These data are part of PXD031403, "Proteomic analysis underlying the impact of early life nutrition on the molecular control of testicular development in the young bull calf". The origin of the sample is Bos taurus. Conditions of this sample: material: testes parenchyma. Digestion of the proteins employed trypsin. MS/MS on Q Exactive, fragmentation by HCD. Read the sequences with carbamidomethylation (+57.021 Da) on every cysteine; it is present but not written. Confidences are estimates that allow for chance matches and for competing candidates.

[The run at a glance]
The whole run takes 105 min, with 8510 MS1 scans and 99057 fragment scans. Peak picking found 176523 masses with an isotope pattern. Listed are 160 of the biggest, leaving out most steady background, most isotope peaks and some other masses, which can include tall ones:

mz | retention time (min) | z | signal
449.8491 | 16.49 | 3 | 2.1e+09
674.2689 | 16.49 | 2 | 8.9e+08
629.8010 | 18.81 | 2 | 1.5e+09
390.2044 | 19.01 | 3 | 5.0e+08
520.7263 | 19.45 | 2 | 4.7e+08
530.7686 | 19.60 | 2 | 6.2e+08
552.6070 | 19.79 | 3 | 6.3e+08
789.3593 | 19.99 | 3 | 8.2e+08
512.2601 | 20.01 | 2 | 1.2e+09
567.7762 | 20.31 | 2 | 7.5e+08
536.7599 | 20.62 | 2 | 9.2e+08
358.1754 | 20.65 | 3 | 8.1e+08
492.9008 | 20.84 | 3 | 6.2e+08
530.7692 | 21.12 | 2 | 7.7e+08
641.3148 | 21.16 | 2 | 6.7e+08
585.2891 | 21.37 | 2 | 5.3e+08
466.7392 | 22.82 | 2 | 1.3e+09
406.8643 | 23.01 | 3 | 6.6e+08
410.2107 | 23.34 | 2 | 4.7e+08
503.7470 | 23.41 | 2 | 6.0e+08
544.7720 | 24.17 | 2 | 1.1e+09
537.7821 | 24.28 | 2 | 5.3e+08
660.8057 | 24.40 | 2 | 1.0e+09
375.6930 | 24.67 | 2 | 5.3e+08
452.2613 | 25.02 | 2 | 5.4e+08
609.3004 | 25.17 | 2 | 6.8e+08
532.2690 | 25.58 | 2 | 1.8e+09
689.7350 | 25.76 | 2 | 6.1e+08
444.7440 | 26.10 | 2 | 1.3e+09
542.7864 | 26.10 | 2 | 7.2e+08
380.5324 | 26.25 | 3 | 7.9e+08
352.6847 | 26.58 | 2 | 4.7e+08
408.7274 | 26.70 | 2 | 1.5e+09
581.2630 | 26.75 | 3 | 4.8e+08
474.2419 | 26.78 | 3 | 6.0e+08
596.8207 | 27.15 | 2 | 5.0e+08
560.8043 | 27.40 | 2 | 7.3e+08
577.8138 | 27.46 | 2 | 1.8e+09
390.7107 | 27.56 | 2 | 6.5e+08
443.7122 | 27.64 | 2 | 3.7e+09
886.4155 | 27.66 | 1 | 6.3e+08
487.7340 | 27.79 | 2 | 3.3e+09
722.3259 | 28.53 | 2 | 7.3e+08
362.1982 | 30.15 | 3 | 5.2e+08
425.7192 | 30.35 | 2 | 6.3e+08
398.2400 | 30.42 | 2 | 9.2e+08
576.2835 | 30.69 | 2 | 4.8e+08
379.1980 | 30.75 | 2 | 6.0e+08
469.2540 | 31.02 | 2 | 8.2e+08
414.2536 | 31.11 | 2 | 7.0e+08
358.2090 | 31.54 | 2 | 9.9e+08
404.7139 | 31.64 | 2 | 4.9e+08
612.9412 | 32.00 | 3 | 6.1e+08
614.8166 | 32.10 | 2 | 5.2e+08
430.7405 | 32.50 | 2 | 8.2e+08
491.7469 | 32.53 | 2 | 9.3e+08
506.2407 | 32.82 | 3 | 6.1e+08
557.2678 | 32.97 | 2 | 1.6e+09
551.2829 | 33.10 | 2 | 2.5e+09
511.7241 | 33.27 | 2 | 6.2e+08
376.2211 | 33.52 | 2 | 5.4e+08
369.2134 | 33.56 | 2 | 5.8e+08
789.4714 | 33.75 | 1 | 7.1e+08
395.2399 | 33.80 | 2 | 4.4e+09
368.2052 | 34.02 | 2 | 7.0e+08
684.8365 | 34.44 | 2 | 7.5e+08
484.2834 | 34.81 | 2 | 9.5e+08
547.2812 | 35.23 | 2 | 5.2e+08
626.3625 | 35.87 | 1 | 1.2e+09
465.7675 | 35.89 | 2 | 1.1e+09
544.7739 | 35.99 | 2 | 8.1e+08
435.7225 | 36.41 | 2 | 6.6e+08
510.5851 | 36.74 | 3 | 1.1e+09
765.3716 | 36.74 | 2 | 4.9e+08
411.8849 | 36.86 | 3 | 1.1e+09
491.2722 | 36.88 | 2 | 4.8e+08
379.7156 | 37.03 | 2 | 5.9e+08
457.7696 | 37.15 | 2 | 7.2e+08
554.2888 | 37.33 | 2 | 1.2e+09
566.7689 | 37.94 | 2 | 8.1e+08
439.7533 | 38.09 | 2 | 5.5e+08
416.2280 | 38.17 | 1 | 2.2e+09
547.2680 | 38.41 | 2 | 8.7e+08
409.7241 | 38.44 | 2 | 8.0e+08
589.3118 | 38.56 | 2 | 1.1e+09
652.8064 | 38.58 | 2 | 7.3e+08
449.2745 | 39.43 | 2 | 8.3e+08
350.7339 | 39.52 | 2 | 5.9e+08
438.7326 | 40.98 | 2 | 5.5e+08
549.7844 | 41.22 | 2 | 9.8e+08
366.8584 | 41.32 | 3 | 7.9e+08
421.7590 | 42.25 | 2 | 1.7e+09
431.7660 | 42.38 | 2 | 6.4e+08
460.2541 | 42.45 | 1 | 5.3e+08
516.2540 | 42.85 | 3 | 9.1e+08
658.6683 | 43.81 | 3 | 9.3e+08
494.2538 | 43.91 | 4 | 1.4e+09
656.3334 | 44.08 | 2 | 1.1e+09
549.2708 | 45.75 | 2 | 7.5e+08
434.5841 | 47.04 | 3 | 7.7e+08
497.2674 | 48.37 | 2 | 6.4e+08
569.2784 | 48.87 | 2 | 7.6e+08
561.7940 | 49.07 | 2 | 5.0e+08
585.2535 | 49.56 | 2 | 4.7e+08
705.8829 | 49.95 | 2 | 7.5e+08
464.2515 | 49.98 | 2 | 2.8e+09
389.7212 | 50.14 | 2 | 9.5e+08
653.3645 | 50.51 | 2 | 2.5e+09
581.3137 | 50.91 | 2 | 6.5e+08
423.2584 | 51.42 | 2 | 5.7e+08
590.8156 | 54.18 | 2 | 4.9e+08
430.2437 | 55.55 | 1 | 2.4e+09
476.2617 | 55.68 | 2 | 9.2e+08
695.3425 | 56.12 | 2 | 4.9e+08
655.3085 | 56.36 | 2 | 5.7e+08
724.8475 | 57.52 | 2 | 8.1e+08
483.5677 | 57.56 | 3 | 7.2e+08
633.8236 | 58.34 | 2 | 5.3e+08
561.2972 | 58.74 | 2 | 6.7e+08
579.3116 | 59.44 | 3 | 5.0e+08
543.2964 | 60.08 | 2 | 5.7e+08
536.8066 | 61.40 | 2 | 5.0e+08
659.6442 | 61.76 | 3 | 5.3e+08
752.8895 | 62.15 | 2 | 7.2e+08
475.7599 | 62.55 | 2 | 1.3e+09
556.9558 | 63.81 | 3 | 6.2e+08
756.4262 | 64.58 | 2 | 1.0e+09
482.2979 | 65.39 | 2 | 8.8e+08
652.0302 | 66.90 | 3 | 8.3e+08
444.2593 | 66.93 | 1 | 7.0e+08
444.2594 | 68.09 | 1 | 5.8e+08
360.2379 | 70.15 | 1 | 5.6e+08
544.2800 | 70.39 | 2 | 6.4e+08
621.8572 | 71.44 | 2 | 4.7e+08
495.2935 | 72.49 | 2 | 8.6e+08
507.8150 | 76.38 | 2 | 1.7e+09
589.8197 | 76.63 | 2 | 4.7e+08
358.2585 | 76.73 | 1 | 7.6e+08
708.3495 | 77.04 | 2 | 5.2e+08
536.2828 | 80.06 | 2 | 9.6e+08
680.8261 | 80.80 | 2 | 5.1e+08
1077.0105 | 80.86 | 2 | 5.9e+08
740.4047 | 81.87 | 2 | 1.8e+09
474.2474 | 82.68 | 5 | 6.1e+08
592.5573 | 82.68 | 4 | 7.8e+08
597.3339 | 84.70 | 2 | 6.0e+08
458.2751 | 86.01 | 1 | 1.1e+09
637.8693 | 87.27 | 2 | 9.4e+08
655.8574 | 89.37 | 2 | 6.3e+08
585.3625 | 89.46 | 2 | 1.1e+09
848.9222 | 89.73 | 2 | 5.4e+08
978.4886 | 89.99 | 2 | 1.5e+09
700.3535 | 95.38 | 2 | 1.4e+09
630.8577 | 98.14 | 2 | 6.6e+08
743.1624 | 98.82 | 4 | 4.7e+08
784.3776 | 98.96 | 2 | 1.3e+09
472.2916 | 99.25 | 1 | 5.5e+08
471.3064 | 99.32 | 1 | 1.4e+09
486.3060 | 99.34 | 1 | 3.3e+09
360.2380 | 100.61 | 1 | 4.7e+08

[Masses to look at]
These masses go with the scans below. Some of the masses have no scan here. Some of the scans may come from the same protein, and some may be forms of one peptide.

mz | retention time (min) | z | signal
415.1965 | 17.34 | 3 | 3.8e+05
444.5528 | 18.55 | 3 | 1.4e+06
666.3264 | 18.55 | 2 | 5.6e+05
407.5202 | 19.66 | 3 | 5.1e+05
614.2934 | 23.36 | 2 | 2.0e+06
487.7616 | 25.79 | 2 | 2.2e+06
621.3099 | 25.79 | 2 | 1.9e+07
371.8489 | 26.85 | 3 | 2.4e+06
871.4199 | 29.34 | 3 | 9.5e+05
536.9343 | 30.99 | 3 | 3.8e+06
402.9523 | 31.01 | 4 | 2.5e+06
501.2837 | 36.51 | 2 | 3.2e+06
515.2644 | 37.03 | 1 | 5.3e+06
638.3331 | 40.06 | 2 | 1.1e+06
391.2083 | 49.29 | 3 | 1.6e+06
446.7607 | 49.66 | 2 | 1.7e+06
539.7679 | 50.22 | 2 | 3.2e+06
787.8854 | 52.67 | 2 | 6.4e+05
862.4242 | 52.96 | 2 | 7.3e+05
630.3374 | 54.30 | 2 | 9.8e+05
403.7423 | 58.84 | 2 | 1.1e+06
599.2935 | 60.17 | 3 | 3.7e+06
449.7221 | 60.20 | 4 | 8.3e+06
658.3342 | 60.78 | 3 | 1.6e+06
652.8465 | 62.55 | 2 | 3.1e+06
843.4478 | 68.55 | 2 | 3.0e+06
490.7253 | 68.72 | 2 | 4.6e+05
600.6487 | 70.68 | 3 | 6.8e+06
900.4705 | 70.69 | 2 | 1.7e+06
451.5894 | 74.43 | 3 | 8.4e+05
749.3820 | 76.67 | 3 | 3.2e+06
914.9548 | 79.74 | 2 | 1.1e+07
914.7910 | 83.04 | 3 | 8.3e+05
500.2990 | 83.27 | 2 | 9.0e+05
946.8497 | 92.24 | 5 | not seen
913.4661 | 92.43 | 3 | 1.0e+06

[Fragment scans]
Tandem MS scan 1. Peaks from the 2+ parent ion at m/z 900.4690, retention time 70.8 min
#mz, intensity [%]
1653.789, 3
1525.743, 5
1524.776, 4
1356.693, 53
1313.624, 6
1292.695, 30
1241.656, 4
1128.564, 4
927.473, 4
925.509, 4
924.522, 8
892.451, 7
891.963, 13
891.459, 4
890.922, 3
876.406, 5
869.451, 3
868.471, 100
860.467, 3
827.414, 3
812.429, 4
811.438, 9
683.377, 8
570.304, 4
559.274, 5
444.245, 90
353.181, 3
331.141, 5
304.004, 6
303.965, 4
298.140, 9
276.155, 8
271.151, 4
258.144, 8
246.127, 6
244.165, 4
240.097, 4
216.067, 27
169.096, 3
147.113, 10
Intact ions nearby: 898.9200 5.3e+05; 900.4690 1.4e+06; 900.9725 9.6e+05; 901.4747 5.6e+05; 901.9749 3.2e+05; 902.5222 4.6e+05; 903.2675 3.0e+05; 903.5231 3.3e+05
Ranking:
* NRDLAIQLGM(+15.99)LDPAEK (prob. 99%)
From: Peroxiredoxin-6 (PRDX6, O77834)
Matched peaks: 147.113 y1+, 276.155 y2+, 444.245 y4+, 559.274 y5+, 876.406 y8+, 271.151 b2+, 570.304 b5+, 683.377 b6+, 811.438 b7+, 924.522 b8+, 1128.564 b10+, 1241.656 b11+, 1356.693 b12+, 1524.776 b14+, 827.414 b15++, 258.144 y2-H2O+, 1292.695 b12-CH4SO+, 868.471 precursor-CH4SO++, 891.459 precursor-H2O++, 891.963 precursor-NH3++, 169.096 int(PA), 298.140 int(PAE)

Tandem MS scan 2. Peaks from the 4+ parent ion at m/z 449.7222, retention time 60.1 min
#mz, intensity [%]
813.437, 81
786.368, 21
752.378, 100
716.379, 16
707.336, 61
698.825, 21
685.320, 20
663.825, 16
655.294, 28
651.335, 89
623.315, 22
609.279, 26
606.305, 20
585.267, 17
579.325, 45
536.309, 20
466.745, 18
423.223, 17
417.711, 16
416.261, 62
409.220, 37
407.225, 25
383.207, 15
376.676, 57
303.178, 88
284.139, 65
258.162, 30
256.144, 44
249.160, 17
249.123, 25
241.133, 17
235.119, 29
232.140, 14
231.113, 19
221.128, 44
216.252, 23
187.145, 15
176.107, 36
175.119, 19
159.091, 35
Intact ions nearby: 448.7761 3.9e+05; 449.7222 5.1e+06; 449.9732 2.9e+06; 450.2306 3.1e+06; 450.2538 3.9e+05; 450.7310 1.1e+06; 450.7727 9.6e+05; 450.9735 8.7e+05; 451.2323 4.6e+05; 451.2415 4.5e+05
Ranking:
* PWVSDFNHPHYLAGR (prob. 99%)
From: Cytosolic non-specific dipeptidase (CNDP2, Q3ZC84)
Matched peaks: 175.119 y1+, 232.140 y2+, 303.178 y3+, 416.261 y4+, 579.325 y5+, 716.379 y6+, 813.437 y7+, 407.225 y7++, 606.305 y10++, 663.825 y11++, 707.336 y12++, 284.139 b2+, 383.207 b3+, 585.267 b5+, 609.279 b10++, 698.825 y12-NH3++, 256.144 a2+, 235.119 int(HP), 159.091 immonium W

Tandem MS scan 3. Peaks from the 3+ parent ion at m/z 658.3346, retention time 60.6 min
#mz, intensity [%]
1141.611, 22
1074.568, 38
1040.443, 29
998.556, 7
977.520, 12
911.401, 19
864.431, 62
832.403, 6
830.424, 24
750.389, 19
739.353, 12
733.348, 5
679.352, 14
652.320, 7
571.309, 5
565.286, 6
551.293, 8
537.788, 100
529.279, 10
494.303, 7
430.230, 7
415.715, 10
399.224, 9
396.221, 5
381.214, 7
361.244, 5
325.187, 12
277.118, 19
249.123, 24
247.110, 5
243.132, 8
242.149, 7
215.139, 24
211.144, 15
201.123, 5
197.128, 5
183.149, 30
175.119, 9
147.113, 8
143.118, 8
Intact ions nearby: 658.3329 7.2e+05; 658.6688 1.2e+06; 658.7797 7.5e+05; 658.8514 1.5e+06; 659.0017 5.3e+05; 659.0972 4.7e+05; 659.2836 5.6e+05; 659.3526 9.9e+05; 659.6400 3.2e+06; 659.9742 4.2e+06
Ranking:
* NGDSVM(+15.99)VLPTIPEEEAKK (prob. 60%)
From: Peroxiredoxin-6 (PRDX6, O77834), if the peptide is right
Matched peaks: 147.113 y1+, 830.424 y7+, 415.715 y7++, 1141.611 y10+, 571.309 y10++
Probable co-eluting peptide: ELPINAQNYVR (2+, m/z 658.85): 175.119 y1+, 243.132 b2+, 551.293 y4+, 679.352 y5+, 750.389 y6+, 864.431 y7+, 977.520 y8+, 1074.568 y9+

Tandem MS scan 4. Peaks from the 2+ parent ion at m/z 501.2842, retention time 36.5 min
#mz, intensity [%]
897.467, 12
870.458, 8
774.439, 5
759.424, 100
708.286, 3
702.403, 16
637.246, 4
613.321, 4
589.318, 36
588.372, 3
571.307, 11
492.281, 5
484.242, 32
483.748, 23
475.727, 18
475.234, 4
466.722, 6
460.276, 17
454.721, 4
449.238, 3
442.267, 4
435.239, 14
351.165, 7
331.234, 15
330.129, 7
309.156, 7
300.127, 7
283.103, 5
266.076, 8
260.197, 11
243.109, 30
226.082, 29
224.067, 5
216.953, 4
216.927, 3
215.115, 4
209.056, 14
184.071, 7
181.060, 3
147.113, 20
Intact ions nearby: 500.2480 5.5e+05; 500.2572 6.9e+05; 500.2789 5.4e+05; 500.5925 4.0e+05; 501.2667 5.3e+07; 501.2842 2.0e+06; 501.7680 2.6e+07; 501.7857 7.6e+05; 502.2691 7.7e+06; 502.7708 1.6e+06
Ranking:
* QVGEAVASLK (prob. 80%)
From: KIAA1217 (KIAA1217, A0A3Q1N716), if the peptide is right
Matched peaks: 147.113 y1+, 260.197 y2+, 588.372 y6+, 774.439 y8+, 492.281 precursor-H2O++
Probable co-eluting peptide: NQGIEEALK (2+, m/z 501.27): 243.109 b2+, 331.234 y3+, 460.276 y4+, 589.318 y5+, 702.403 y6+, 759.424 y7+

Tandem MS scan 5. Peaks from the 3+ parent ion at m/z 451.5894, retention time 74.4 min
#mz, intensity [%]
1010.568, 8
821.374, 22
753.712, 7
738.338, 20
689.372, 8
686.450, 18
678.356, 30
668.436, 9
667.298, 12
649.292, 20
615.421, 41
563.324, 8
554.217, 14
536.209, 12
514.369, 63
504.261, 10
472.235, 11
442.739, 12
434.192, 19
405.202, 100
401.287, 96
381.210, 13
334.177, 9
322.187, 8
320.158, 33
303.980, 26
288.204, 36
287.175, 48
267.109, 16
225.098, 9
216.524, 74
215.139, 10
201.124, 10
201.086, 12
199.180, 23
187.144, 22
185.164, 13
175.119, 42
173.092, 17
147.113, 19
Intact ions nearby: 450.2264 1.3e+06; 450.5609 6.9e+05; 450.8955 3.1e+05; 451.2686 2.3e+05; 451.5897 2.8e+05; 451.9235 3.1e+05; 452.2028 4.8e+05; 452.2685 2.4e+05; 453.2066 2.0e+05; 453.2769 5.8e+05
Ranking:
* AEEHSIATLLLR (prob. 99%)
From: NudC domain-containing protein 1 (NUDCD1, E1BLF7)
Matched peaks: 175.119 y1+, 288.204 y2+, 401.287 y3+, 514.369 y4+, 615.421 y5+, 686.450 y6+, 201.086 b2+, 554.217 b5+, 667.298 b6+, 738.338 b7+, 668.436 y6-H2O+, 536.209 b5-H2O+, 649.292 b6-H2O+, 821.374 b8-H2O+, 173.092 a2+, 187.144 int(TL-CO), 201.124 int(SI), 215.139 int(TL), 225.098 int(HS), 267.109 int(EH)

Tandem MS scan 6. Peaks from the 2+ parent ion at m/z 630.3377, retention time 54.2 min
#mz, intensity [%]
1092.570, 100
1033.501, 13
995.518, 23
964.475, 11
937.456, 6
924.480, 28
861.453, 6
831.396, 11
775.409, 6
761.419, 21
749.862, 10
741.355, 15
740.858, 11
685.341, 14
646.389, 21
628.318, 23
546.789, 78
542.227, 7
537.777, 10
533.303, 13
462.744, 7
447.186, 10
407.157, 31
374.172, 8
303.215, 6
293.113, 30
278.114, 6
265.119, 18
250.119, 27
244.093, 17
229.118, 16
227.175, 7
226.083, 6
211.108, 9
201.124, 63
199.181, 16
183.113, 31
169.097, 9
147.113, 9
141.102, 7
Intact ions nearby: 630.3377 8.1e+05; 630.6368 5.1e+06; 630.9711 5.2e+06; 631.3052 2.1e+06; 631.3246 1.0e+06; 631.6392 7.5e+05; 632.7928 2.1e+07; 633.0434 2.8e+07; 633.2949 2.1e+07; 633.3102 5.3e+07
Ranking:
* LLEEAQANIMK (prob. 90%)
From: KIAA1217 (KIAA1217, A0A3Q1N716)
Matched peaks: 147.113 y1+, 775.409 y7+, 1033.501 y9+, 227.175 b2+, 199.181 a2+

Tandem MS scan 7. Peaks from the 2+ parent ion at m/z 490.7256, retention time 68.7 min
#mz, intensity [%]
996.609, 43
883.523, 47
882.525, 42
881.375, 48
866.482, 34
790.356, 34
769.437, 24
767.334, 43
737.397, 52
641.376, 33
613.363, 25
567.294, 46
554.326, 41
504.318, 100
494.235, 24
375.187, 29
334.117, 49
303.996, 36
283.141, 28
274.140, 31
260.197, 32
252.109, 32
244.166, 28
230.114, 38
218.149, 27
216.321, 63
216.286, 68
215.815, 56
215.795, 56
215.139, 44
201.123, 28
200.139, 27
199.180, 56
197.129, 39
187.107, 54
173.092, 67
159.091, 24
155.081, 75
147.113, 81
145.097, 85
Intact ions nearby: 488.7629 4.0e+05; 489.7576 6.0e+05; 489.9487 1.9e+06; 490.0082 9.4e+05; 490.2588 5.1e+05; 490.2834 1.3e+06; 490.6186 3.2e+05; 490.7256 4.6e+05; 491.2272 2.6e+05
Ranking: unknown

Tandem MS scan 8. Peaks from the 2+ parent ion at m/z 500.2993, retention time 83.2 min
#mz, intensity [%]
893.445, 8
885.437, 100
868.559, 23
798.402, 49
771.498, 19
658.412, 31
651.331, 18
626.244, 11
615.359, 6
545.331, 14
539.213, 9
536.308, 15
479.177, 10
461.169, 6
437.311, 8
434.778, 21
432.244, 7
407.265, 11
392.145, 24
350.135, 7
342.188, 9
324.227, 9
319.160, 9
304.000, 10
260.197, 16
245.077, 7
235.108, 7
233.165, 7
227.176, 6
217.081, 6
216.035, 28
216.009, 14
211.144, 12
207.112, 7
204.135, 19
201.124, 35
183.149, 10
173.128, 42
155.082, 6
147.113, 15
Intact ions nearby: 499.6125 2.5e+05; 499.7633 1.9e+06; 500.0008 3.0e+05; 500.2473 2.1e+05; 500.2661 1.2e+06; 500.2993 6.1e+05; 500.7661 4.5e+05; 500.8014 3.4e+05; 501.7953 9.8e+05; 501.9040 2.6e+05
Ranking:
* MPLLLIDGK (prob. 99%)
From: Lymphocyte cytosolic protein 2 (LCP2, A0AAA9TYH7)
Matched peaks: 147.113 y1+, 204.135 y2+, 319.160 y3+, 432.244 y4+, 545.331 y5+, 658.412 y6+, 771.498 y7+, 868.559 y8+, 434.778 y8++, 342.188 b3+, 324.227 int(PLL), 437.311 int(PLLL)
Probable co-eluting peptide: ISFDEFIK (2+, m/z 499.76): 201.124 b2+, 260.197 y2+, 407.265 y3+, 536.308 y4+, 651.331 y5+, 798.402 y6+, 885.437 y7+

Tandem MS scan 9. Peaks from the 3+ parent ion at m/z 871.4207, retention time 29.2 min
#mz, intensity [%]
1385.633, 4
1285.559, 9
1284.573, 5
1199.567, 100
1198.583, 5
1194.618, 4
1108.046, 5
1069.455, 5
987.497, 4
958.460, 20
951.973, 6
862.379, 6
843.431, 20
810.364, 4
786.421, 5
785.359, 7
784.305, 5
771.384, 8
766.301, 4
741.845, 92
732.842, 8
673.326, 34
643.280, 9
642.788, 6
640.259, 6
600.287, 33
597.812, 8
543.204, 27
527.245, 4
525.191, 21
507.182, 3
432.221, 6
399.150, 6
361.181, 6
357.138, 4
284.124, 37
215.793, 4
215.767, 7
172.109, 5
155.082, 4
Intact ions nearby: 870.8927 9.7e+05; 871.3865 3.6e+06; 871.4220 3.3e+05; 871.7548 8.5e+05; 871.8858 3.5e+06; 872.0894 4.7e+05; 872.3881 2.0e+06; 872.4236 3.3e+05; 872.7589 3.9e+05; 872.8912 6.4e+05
Ranking: no confident match

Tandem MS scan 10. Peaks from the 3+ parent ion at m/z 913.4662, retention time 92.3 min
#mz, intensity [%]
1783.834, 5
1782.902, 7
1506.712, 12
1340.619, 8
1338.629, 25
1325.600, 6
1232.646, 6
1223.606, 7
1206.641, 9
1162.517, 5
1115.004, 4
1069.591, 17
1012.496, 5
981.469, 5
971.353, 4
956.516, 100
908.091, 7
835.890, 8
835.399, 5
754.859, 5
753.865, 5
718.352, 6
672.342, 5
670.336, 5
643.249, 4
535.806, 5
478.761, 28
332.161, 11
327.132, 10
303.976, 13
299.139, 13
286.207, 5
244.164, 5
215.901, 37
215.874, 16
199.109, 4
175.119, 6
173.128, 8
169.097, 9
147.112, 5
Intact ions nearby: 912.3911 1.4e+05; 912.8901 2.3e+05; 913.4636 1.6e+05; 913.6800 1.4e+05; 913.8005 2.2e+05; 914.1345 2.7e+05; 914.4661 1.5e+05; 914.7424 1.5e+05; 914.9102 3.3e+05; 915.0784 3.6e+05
Ranking:
* YYLNDLDRVADPAYLPTQQDVLR (prob. 90%)
From: Guanine nucleotide-binding protein subunit alpha (GNAQ, A0AAA9SWA2)
Matched peaks: 175.119 y1+, 956.516 y8+, 478.761 y8++, 1069.591 y9+, 1232.646 y10+, 1206.641 y21++, 327.132 b2+, 1223.606 b10+, 1338.629 b11+, 718.352 b12++, 1506.712 b13+, 753.865 b13++, 835.399 b14++, 1782.902 b15+, 299.139 a2+, 169.097 int(PA), 199.109 int(PT), 332.161 int(PAY)

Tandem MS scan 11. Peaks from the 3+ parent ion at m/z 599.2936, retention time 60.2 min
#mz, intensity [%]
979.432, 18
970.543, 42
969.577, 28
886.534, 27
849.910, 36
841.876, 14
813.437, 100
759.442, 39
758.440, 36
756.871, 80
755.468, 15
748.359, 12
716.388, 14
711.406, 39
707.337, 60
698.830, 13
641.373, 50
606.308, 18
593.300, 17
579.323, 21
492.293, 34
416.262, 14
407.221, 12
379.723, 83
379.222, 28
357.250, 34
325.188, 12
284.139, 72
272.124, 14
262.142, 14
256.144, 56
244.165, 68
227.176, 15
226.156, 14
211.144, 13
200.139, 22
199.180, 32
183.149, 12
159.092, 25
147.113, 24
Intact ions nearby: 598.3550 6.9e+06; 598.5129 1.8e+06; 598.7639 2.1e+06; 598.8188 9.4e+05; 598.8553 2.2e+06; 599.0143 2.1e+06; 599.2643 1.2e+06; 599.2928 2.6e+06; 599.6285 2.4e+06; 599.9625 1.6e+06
The same neutral mass as scan 2, at another charge and at about the same time. Recurring here: that scan's b2+, y4+, y5+, y6+, y7+, y7++, y10++ and y12++.
Ranking:
* PWVSDFNHPHYLAGR (prob. 99%)
From: Cytosolic non-specific dipeptidase (CNDP2, Q3ZC84)
Matched peaks: 416.262 y4+, 579.323 y5+, 716.388 y6+, 813.437 y7+, 407.221 y7++, 606.308 y10++, 707.337 y12++, 756.871 y13++, 849.910 y14++, 284.139 b2+, 698.830 y12-NH3++, 748.359 y13-NH3++, 256.144 a2+, 159.092 immonium W

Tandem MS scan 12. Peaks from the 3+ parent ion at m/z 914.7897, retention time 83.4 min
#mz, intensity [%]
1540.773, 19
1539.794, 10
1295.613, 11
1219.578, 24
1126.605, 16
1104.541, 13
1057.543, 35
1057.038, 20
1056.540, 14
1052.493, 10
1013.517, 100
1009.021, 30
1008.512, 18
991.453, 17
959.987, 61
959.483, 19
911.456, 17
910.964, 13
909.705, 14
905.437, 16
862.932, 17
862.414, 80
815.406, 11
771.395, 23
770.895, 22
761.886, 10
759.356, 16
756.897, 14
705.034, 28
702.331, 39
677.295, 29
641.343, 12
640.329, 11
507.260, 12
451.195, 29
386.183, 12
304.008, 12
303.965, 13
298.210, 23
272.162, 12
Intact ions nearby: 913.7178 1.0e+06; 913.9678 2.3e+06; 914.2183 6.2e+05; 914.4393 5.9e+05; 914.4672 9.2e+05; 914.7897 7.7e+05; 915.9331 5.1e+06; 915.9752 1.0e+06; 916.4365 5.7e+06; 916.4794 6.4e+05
Ranking:
* VATPVDWKN(+0.98)GDSVM(+15.99)VLPTIPEEEAK (prob. 90%)
From: Peroxiredoxin-6 (PRDX6, O77834)
Matched peaks: 702.331 y6+, 815.406 y7+, 1013.517 y9+, 507.260 y9++, 1126.605 y10+, 272.162 b3+, 759.356 b14++, 1540.773 y14-H2O+, 770.895 y14-H2O++, 771.395 y14-NH3++, 1052.493 b10-NH3+, 905.437 b17-NH3++

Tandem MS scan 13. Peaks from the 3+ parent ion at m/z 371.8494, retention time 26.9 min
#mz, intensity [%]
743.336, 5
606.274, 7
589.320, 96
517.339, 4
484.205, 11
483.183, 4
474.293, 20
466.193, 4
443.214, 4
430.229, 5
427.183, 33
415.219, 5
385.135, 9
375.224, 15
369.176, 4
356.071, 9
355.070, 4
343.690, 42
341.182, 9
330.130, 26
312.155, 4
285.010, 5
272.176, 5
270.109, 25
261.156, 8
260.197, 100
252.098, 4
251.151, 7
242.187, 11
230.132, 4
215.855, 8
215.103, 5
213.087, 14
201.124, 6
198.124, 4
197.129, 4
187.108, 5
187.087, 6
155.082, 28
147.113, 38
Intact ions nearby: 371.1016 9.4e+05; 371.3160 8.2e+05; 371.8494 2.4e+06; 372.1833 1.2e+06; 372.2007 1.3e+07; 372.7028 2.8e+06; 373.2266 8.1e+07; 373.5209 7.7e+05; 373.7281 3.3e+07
Ranking:
* AWIHTEDNK (prob. 90%)
From: Nuclear transcription factor Y subunit gamma (NFYC, Q5E9X1)
Matched peaks: 147.113 y1+, 261.156 y2+, 606.274 y5+, 743.336 y6+, 230.132 a2+
Probable co-eluting peptide: GPDVDIK (2+, m/z 372.20): 155.082 b2+, 260.197 y2+, 270.109 b3+, 369.176 b4+, 375.224 y3+, 474.293 y4+, 484.205 b5+, 589.320 y5+

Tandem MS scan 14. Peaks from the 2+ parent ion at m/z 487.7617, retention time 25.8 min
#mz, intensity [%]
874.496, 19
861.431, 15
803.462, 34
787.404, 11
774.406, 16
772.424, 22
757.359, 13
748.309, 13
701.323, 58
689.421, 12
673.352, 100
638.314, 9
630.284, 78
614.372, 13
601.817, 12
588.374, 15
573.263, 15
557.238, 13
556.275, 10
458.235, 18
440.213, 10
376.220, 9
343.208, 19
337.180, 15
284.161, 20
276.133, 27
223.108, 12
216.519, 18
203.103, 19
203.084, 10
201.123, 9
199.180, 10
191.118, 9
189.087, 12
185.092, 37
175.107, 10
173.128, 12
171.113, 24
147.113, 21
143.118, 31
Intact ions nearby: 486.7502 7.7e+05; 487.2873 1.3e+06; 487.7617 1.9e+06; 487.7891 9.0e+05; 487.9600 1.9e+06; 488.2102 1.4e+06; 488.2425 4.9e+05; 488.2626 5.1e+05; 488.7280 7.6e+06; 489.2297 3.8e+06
Ranking:
* TTVPNVESK (prob. 90%)
From: THO complex subunit 2 (THOC2, F1N153)
Matched peaks: 147.113 y1+, 673.352 y6+, 337.180 y6++, 772.424 y7+, 203.103 b2+, 185.092 b2-H2O+, 284.161 b3-H2O+, 175.107 a2+, 440.213 int(PNVE)
Probable co-eluting peptide: VANTVIQTK (2+, m/z 487.29): 171.113 b2+, 376.220 y3+, 588.374 y5+, 689.421 y6+, 803.462 y7+, 874.496 y8+

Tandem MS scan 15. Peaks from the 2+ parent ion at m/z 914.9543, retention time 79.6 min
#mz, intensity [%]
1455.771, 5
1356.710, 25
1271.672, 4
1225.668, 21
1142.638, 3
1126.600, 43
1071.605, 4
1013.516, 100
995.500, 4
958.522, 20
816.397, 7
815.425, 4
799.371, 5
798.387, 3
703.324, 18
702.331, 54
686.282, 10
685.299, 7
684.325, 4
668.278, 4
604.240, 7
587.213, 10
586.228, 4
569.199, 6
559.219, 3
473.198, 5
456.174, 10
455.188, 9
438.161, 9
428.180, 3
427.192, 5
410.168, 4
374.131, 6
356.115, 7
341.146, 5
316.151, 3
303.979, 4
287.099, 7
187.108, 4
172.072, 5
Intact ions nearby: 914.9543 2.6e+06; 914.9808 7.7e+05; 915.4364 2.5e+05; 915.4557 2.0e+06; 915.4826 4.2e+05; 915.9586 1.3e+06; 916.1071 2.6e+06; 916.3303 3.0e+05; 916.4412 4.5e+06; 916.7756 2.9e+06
Against scan 12, the neutral mass is about 913.45 Da lighter. Shared peaks include scan 12's y6+, y9+ and y10+.
Ranking:
* NGDSVMVLPTIPEEEAK (prob. 99%)
From: Peroxiredoxin-6 (PRDX6, O77834)
Matched peaks: 702.331 y6+, 1013.516 y9+, 1126.600 y10+, 1225.668 y11+, 1356.710 y12+, 1455.771 y13+, 172.072 b2+, 287.099 b3+, 374.131 b4+, 473.198 b5+, 604.240 b6+, 816.397 b8+, 684.325 y6-H2O+, 995.500 y9-H2O+, 455.188 b5-H2O+, 456.174 b5-NH3+, 586.228 b6-H2O+, 587.213 b6-NH3+, 685.299 b7-H2O+, 686.282 b7-NH3+, 798.387 b8-H2O+, 799.371 b8-NH3+, 187.108 int(SV)

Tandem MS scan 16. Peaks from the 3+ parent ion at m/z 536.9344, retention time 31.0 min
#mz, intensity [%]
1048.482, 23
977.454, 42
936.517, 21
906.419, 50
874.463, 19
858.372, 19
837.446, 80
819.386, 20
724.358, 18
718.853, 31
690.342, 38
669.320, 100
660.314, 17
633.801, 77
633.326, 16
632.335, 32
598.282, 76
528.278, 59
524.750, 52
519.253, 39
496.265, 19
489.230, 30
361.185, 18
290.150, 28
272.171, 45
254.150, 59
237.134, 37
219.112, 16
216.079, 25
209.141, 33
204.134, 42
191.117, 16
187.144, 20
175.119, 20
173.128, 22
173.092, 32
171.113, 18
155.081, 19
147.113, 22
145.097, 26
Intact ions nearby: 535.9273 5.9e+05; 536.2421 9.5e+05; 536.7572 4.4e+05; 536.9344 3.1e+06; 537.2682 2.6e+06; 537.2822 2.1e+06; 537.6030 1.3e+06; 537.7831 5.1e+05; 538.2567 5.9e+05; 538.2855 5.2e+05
Ranking:
* ATVAAFAASEGHSHPR (prob. 99%)
From: Protein lin-7 homolog C (LIN7C, Q0P5F3) (or a close relative)
Matched peaks: 175.119 y1+, 272.171 y2+, 496.265 y4+, 633.326 y5+, 690.342 y6+, 819.386 y7+, 906.419 y8+, 977.454 y9+, 489.230 y9++, 1048.482 y10+, 524.750 y10++, 598.282 y11++, 633.801 y12++, 718.853 y14++, 173.092 b2+, 632.335 b7+, 669.320 b14++, 155.081 b2-H2O+, 254.150 b3-H2O+, 660.314 b14-H2O++, 145.097 a2+, 171.113 int(VA), 191.117 int(AF-CO), 219.112 int(AF), 290.150 int(AAF), 361.185 int(AAFA)

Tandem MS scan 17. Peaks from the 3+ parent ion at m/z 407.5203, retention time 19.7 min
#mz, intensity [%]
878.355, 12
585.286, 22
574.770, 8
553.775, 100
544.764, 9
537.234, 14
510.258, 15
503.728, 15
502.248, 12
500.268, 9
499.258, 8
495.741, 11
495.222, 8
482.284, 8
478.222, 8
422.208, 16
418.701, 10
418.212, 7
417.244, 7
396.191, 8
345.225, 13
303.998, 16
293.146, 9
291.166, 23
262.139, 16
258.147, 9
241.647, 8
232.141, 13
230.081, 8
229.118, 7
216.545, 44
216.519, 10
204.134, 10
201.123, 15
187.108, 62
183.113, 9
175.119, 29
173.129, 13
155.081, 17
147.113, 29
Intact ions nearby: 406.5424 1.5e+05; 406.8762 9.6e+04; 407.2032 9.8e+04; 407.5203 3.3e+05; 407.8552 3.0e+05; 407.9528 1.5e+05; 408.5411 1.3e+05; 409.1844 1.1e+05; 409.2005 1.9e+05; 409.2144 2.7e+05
Ranking:
* DVKPDEDMSGK (prob. 99%)
From: KIAA1217 (KIAA1217, A0A3Q1N716)
Matched peaks: 147.113 y1+, 204.134 y2+, 291.166 y3+, 422.208 y4+, 537.234 y5+, 878.355 y8+, 503.728 y9++, 187.108 a2+

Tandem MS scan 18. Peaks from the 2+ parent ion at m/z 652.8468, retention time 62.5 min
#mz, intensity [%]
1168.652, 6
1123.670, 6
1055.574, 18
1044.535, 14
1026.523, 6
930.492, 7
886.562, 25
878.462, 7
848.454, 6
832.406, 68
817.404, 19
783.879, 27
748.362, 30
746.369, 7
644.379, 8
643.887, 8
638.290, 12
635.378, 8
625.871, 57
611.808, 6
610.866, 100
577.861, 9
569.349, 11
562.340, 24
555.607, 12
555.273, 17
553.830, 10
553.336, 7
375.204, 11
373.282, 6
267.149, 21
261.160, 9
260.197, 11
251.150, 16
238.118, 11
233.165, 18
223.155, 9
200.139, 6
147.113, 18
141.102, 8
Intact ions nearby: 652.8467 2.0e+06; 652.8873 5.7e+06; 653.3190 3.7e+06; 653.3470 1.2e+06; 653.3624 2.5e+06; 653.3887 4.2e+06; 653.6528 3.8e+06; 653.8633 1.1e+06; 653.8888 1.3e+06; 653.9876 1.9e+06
Ranking:
* FLNLAENDIQK (prob. 98%)
From: Lymphocyte cytosolic protein 2 (LCP2, A0AAA9TYH7)
Matched peaks: 147.113 y1+, 746.369 y6+, 817.404 y7+, 930.492 y8+, 1044.535 y9+, 261.160 b2+, 375.204 b3+, 1026.523 y9-H2O+, 233.165 a2+

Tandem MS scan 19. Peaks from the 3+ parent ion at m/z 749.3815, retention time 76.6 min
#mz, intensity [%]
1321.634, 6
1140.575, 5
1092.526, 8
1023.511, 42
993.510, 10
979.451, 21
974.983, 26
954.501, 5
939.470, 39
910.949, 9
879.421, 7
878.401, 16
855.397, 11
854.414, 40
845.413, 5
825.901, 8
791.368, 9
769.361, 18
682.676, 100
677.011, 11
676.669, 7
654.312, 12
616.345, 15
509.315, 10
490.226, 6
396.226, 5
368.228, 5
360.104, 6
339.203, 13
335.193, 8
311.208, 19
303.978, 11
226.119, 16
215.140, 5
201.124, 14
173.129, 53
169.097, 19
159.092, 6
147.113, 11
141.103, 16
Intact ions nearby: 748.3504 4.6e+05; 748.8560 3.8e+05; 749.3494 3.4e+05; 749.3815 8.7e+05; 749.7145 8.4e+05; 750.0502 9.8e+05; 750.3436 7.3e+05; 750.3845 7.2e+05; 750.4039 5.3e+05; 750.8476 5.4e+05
Ranking:
* SLPAGLGLSETQITSHGFDSTK (prob. 99%)
From: ADP ribosylation factor interacting protein 1 (ARFIP1, A0AAA9T269)
Matched peaks: 147.113 y1+, 335.193 y3+, 654.312 y6+, 791.368 y7+, 878.401 y8+, 979.451 y9+, 490.226 y9++, 1092.526 y10+, 1321.634 y12+, 769.361 y14++, 825.901 y15++, 854.414 y16++, 910.949 y17++, 939.470 y18++, 974.983 y19++, 1023.511 y20++, 682.676 y20+++, 201.124 b2+, 159.092 y3-H2O++, 845.413 y16-H2O++, 173.129 a2+, 141.103 int(PA-CO), 169.097 int(PA), 215.140 int(IT), 226.119 int(PAG), 339.203 int(LPAG), 396.226 int(PAGLG)

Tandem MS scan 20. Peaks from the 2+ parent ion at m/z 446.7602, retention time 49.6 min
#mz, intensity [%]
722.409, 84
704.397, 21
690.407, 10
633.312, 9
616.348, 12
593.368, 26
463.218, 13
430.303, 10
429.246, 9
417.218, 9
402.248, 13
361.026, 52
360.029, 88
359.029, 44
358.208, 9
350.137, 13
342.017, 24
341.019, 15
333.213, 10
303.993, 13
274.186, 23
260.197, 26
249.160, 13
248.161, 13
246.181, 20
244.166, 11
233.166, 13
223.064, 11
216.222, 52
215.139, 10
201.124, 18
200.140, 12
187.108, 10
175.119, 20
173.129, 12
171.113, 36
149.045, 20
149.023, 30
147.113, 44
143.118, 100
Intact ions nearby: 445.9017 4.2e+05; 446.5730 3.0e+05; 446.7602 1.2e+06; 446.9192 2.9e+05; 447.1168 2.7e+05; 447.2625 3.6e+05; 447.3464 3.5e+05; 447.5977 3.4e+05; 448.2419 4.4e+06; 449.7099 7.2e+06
Ranking:
* AVEYGLIK (prob. 99%)
From: Protein unc-45 homolog A (UNC45A, A0AAA9T3T4)
Matched peaks: 147.113 y1+, 260.197 y2+, 430.303 y4+, 593.368 y5+, 722.409 y6+, 171.113 b2+, 463.218 b4+, 704.397 y6-H2O+, 143.118 a2+, 350.137 int(EYG)

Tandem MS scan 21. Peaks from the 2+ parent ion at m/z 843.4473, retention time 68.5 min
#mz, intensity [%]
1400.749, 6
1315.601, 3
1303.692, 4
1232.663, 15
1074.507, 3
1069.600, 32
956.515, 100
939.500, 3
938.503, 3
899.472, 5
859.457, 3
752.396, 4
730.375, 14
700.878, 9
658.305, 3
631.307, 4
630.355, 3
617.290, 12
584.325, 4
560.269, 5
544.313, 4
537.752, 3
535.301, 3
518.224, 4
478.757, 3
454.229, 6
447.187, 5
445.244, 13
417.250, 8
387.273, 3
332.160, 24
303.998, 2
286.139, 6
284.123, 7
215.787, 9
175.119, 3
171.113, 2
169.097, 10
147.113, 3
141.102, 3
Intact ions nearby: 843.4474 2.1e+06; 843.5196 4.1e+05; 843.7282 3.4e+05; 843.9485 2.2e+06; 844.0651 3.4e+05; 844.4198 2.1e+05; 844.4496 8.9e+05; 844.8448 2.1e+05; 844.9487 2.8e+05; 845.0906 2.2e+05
Compared with scan 10, the neutral mass is about 1052.50 Da lighter. The peaks in common include that scan's y1+, y8+, y8++, y9+ and y10+. Shifted by that mass: that scan's b10+ to 171.113 (b2+ here), b11+ to 286.139 (b3+ here).
Ranking:
* VADPAYLPTQQDVLR (prob. 99%)
From: Guanine nucleotide-binding protein subunit alpha (GNAQ, A0AAA9SWA2)
Matched peaks: 175.119 y1+, 387.273 y3+, 630.355 y5+, 859.457 y7+, 956.515 y8+, 478.757 y8++, 1069.600 y9+, 535.301 y9++, 1232.663 y10+, 1303.692 y11+, 1400.749 y12+, 700.878 y12++, 171.113 b2+, 286.139 b3+, 454.229 b5+, 617.290 b6+, 730.375 b7+, 938.503 y8-H2O+, 939.500 y8-NH3+, 141.102 int(PA-CO), 169.097 int(PA), 284.123 int(ADP), 332.160 int(PAY), 445.244 int(PAYL), 447.187 int(DPAY)

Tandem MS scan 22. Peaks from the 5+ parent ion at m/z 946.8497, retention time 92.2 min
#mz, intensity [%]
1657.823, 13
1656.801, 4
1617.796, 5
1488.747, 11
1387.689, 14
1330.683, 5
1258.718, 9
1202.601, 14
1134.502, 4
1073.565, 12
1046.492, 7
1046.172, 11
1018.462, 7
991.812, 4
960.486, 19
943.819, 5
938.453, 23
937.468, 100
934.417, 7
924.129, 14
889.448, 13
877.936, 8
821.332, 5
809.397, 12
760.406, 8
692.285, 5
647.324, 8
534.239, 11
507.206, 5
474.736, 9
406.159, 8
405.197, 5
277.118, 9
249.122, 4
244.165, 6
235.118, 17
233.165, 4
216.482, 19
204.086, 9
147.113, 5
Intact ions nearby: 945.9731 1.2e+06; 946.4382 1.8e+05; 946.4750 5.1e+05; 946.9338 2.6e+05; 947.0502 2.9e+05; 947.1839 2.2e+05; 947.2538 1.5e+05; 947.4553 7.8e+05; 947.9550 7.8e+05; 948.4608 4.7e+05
Ranking: no confident match
Part of the spectrum fits: FEETGQELAELLEEEK (2+, m/z 947.46): 147.113 y1+, 277.118 b2+, 405.197 y3+, 406.159 b3+, 507.206 b4+, 534.239 y4+, 647.324 y5+, 692.285 b6+, 760.406 y6+, 821.332 b7+, 889.448 y7+, 934.417 b8+, 960.486 y8+, 1073.565 y9+, 1134.502 b10+, 1387.689 y12+, 1488.747 y13+

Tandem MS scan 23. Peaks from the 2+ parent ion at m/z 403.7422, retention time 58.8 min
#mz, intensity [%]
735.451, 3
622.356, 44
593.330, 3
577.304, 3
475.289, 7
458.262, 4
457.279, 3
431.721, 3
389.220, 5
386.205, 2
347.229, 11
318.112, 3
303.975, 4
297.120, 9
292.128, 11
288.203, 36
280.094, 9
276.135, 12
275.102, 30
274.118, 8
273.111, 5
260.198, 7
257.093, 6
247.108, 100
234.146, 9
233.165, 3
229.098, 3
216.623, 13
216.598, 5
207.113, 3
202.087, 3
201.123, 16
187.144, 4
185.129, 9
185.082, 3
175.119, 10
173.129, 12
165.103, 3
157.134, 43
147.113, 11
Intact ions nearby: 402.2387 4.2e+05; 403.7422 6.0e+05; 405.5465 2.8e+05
Ranking:
* ALFQLSK (prob. 99%)
From: Protein unc-45 homolog A (UNC45A, A0AAA9T3T4)
Matched peaks: 147.113 y1+, 234.146 y2+, 347.229 y3+, 475.289 y4+, 622.356 y5+, 735.451 y6+, 185.129 b2+, 457.279 y4-H2O+, 458.262 y4-NH3+, 157.134 a2+, 389.220 int(LFQ)

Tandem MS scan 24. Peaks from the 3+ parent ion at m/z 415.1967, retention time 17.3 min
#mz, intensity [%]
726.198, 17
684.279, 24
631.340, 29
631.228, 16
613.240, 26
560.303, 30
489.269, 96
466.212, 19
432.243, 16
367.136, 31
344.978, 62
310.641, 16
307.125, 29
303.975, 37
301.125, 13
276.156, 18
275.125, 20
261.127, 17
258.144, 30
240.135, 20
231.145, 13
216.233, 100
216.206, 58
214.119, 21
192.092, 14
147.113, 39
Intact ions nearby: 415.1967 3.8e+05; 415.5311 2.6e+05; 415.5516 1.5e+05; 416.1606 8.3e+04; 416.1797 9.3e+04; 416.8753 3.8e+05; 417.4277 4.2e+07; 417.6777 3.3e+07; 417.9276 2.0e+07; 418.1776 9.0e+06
Ranking:
* DNHVM(+15.99)AAGGVEK (prob. 99%)
From: Nicotinate-nucleotide pyrophosphorylase [carboxylating] (QPRT, A0A3Q1M3Z8)
Matched peaks: 147.113 y1+, 276.156 y2+, 432.243 y4+, 489.269 y5+, 560.303 y6+, 631.340 y7+, 367.136 b3+, 466.212 b4+, 613.240 b5+, 307.125 b5++, 684.279 b6+, 258.144 y2-H2O+, 214.119 int(GGV)

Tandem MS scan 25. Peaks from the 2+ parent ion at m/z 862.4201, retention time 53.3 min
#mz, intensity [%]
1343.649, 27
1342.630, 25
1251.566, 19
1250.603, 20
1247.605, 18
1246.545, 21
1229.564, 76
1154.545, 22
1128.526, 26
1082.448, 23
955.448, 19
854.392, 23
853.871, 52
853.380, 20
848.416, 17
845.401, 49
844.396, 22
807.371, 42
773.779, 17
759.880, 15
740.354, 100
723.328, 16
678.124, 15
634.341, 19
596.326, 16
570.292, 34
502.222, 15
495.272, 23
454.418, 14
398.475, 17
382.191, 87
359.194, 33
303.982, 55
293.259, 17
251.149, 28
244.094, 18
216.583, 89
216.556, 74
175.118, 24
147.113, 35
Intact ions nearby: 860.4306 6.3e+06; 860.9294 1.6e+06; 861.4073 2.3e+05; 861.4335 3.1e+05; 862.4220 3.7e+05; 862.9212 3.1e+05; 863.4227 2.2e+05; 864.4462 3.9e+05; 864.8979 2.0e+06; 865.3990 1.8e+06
Ranking:
* LMHLTSDELNPNPDK (prob. 99%)
From: NudC domain-containing protein 1 (NUDCD1, E1BLF7)
Matched peaks: 147.113 y1+, 359.194 y3+, 570.292 y5+, 1128.526 y10+, 1229.564 y11+, 1342.630 y12+, 740.354 y13++, 382.191 b3+, 495.272 b4+, 596.326 b5+, 1154.545 b10+, 723.328 b13-NH3++

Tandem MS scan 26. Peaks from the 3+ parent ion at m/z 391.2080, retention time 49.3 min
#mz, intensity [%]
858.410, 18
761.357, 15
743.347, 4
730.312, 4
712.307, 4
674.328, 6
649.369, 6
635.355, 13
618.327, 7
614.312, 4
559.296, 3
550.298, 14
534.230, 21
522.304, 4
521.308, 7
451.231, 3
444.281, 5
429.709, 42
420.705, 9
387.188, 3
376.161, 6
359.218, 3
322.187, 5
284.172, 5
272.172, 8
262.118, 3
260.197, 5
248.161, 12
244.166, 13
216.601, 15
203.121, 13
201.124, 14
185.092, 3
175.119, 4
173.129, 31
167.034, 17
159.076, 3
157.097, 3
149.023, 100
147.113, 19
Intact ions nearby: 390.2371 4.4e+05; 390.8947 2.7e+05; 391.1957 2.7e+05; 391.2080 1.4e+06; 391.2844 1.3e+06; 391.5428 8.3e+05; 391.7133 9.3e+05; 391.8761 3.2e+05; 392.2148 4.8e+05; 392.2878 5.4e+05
Ranking:
* ISLPSDFQHK (prob. 99%)
From: Mitogen-activated protein kinase kinase kinase (MAP3K21, E1BFV2)
Matched peaks: 147.113 y1+, 284.172 y2+, 559.296 y4+, 674.328 y5+, 761.357 y6+, 858.410 y7+, 429.709 y7++, 201.124 b2+, 743.347 y6-H2O+, 420.705 y7-H2O++, 173.129 a2+, 712.307 int(PSDFQH)

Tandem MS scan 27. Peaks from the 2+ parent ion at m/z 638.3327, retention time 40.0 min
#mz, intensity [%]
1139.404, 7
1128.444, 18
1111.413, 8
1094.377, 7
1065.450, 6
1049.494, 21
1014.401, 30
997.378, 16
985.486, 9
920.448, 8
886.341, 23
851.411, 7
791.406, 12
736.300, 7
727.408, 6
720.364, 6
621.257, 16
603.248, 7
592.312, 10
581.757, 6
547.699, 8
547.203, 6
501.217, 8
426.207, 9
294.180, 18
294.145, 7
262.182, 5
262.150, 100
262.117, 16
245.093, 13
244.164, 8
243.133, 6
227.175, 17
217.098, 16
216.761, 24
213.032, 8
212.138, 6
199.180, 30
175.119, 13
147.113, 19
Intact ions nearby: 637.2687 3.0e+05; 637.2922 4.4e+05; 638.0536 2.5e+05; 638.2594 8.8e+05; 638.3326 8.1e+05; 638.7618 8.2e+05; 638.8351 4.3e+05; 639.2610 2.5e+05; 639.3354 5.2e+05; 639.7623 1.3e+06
Compared with scan 6, this peptide measures about 15.99 Da heavier. Shared peaks include scan 6's b2+ and y1+. Shifted by that mass: scan 6's y7+ to 791.406, y9+ to 1049.494.
Ranking:
* LLEEAQANIM(+15.99)K (prob. 99%)
From: KIAA1217 (KIAA1217, A0A3Q1N716)
Matched peaks: 147.113 y1+, 294.145 y2+, 592.312 y5+, 720.364 y6+, 791.406 y7+, 920.448 y8+, 1049.494 y9+, 227.175 b2+, 727.408 y7-CH4SO+, 985.486 y9-CH4SO+, 199.180 a2+

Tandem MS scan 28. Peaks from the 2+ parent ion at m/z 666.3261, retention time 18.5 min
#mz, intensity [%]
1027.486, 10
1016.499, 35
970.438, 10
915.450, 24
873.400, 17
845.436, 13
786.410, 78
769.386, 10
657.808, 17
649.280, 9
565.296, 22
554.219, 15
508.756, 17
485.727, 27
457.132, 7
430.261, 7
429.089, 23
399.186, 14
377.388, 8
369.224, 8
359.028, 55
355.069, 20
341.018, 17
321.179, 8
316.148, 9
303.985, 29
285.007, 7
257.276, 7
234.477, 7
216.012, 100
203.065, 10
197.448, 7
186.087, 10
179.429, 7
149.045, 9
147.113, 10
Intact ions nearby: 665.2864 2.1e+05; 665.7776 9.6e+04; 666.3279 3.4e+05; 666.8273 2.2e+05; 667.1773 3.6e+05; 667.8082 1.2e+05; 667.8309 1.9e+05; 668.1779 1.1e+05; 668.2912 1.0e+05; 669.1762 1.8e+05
Ranking:
* SDITEPEREQK (prob. 99%)
From: THO complex subunit 2 (THOC2, F1N153)
Matched peaks: 147.113 y1+, 786.410 y6+, 915.450 y7+, 1016.499 y8+, 508.756 y8++, 565.296 y9++, 203.065 b2+, 316.148 b3+, 769.386 y6-NH3+, 399.186 b4-H2O+, 657.808 precursor-NH3++

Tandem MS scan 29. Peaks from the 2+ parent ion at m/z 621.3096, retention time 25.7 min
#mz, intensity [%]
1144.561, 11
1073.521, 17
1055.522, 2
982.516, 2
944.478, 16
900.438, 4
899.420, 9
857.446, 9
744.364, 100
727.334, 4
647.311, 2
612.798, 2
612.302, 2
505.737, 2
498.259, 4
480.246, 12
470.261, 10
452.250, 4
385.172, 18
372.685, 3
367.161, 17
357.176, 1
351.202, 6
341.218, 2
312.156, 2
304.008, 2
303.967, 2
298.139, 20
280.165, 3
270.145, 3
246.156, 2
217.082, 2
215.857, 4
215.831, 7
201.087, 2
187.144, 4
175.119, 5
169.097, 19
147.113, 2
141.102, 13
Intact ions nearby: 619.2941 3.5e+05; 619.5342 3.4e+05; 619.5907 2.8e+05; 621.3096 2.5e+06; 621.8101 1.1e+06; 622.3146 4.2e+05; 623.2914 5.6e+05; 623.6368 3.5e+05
Ranking:
* PAESIPNTQER (prob. 99%)
From: Protein phosphatase 1 regulatory subunit 1A (PPP1R1A, F1N3V8)
Matched peaks: 175.119 y1+, 647.311 y5+, 744.364 y6+, 372.685 y6++, 857.446 y7+, 944.478 y8+, 1073.521 y9+, 1144.561 y10+, 169.097 b2+, 298.139 b3+, 385.172 b4+, 498.259 b5+, 727.334 y6-NH3+, 367.161 b4-H2O+, 480.246 b5-H2O+, 141.102 a2+, 270.145 a3+, 357.176 a4+, 470.261 a5+, 612.302 precursor-H2O++, 612.798 precursor-NH3++, 201.087 int(AE), 217.082 int(ES)

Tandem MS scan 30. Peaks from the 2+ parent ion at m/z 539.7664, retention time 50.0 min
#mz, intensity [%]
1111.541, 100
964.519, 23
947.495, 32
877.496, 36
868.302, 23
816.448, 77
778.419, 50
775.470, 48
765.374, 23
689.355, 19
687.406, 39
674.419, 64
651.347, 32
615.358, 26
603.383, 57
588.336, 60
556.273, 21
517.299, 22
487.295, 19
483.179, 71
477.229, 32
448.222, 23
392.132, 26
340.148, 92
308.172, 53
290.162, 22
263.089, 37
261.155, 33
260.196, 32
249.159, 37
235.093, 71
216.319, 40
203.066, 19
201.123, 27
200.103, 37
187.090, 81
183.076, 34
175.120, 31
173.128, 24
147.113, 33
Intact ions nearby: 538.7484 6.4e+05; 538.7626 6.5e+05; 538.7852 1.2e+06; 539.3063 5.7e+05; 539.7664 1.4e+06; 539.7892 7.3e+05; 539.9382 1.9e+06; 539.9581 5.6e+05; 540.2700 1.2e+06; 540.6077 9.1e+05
Ranking:
* MMEVAAADIK (prob. 99%)
From: Cytosolic non-specific dipeptidase (CNDP2, Q3ZC84)
Matched peaks: 147.113 y1+, 260.196 y2+, 517.299 y5+, 588.336 y6+, 687.406 y7+, 816.448 y8+, 947.495 y9+, 263.089 b2+, 392.132 b3+, 235.093 a2+

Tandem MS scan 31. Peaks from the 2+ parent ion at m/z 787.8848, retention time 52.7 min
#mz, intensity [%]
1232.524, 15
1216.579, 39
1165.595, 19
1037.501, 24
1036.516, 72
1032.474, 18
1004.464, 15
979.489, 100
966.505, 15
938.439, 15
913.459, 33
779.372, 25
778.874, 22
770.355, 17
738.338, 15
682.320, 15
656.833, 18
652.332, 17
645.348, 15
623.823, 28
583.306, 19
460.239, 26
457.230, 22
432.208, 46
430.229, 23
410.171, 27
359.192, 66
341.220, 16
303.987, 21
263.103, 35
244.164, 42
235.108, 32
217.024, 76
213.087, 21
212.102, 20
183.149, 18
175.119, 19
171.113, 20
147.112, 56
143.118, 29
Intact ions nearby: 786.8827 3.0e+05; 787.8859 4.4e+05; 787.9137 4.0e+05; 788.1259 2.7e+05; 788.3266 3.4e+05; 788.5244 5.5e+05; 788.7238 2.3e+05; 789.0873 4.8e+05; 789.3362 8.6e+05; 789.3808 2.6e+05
Ranking:
* DFFAQQQHLTPDK (prob. 99%)
From: Cytosolic iron-sulfur assembly component 3 (CIAO3, A4FV58)
Matched peaks: 147.112 y1+, 359.192 y3+, 460.239 y4+, 966.505 y8+, 1165.595 y10+, 583.306 y10++, 656.833 y11++, 263.103 b2+, 410.171 b3+, 1216.579 b10+, 235.108 a2+, 778.874 precursor-H2O++, 779.372 precursor-NH3++

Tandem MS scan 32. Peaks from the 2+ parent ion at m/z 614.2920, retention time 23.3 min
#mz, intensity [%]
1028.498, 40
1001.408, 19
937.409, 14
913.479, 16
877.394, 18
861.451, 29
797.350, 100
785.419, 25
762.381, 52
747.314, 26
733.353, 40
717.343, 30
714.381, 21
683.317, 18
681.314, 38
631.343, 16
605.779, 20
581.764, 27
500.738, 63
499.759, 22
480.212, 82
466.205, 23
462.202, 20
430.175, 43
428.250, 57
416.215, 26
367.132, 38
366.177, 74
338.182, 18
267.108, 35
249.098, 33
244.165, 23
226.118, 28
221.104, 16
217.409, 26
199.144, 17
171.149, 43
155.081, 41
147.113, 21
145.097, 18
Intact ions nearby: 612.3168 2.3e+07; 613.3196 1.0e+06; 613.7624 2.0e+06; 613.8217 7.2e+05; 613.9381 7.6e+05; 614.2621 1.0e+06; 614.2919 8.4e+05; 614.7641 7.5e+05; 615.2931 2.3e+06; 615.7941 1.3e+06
Compared with scan 24, this peptide measures about 16.00 Da lighter. The peaks in common include that scan's b3+, b4+, y1+ and y7+.
Ranking:
* DNHVMAAGGVEK (prob. 90%)
From: Nicotinate-nucleotide pyrophosphorylase [carboxylating] (QPRT, A0A3Q1M3Z8)
Matched peaks: 147.113 y1+, 631.343 y7+, 762.381 y8+, 861.451 y9+, 499.759 y10++, 367.132 b3+, 466.205 b4+, 605.779 precursor-NH3++

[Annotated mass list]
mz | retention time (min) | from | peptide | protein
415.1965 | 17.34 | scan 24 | DNHVM(+15.99)AAGGVEK | QPRT
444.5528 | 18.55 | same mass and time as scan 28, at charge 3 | SDITEPEREQK | THOC2
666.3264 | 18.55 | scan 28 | SDITEPEREQK | THOC2
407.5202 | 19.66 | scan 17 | DVKPDEDMSGK | KIAA1217 (A0A3Q1N716)
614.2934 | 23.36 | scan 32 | DNHVMAAGGVEK | QPRT
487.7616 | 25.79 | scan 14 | TTVPNVESK | THOC2
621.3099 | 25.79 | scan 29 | PAESIPNTQER | PPP1R1A
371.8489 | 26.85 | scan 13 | AWIHTEDNK | NFYC
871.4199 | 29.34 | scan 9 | unlabelled | -
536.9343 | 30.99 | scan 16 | ATVAAFAASEGHSHPR | LIN7C (or a close relative)
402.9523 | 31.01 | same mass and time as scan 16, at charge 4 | ATVAAFAASEGHSHPR | LIN7C (or a close relative)
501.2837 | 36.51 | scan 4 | QVGEAVASLK (uncertain) | KIAA1217 (A0A3Q1N716), if the peptide is right
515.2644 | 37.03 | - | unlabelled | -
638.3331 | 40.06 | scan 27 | LLEEAQANIM(+15.99)K | KIAA1217 (A0A3Q1N716)
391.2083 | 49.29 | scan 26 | ISLPSDFQHK | MAP3K21
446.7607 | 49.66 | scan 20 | AVEYGLIK | UNC45A
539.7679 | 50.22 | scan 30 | MMEVAAADIK | CNDP2
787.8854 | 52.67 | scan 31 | DFFAQQQHLTPDK | CIAO3
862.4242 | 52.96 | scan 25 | LMHLTSDELNPNPDK | NUDCD1
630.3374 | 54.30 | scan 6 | LLEEAQANIMK | KIAA1217 (A0A3Q1N716)
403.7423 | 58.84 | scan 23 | ALFQLSK | UNC45A
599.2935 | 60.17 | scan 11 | PWVSDFNHPHYLAGR | CNDP2
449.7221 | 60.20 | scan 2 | PWVSDFNHPHYLAGR | CNDP2
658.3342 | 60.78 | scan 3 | NGDSVM(+15.99)VLPTIPEEEAKK (uncertain) | PRDX6, if the peptide is right
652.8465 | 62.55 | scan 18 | FLNLAENDIQK | LCP2
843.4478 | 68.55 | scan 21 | VADPAYLPTQQDVLR | GNAQ
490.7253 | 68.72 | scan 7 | unlabelled | -
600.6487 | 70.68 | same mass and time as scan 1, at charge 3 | NRDLAIQLGM(+15.99)LDPAEK | PRDX6
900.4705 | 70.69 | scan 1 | NRDLAIQLGM(+15.99)LDPAEK | PRDX6
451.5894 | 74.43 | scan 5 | AEEHSIATLLLR | NUDCD1
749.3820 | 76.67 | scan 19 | SLPAGLGLSETQITSHGFDSTK | ARFIP1
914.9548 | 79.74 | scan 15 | NGDSVMVLPTIPEEEAK | PRDX6
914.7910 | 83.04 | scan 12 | VATPVDWKN(+0.98)GDSVM(+15.99)VLPTIPEEEAK | PRDX6
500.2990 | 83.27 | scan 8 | MPLLLIDGK | LCP2
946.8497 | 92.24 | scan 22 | unlabelled | -
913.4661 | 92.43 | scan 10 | YYLNDLDRVADPAYLPTQQDVLR | GNAQ

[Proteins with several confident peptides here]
- Scans 1, 12 and 15: 3 peptides of Peroxiredoxin-6 (PRDX6, O77834). These scans cover residues 107-122 and 175-199 of its 224 residues. Scan 3 may belong here too.
- Scans 2, 11 and 30: 2 peptides of Cytosolic non-specific dipeptidase (CNDP2, Q3ZC84). These scans cover residues 44-53 and 384-398 of its 475 residues.
- Scans 5 and 25: 2 peptides of NudC domain-containing protein 1 (NUDCD1, E1BLF7). These scans cover residues 244-255 and 452-466 of its 652 residues.
- Scans 6, 17 and 27: 2 peptides of KIAA1217 (KIAA1217, A0A3Q1N716). These scans cover residues 372-382 and 986-996 of its 1937 residues. Scan 4 may belong here too.
- Scans 8 and 18: 2 peptides of Lymphocyte cytosolic protein 2 (LCP2, A0AAA9TYH7). These scans cover residues 150-160 and 611-619 of its 636 residues.
- Scans 10 and 21: 2 peptides of Guanine nucleotide-binding protein subunit alpha (GNAQ, A0AAA9SWA2). These scans cover residues 159-181 of its 359 residues.
- Scans 14 and 28: 2 peptides of THO complex subunit 2 (THOC2, F1N153). These scans cover residues 1344-1352 and 1398-1408 of its 1625 residues.
- Scans 20 and 23: 2 peptides of Protein unc-45 homolog A (UNC45A, A0AAA9T3T4). These scans cover residues 719-725 and 1077-1084 of its 1090 residues.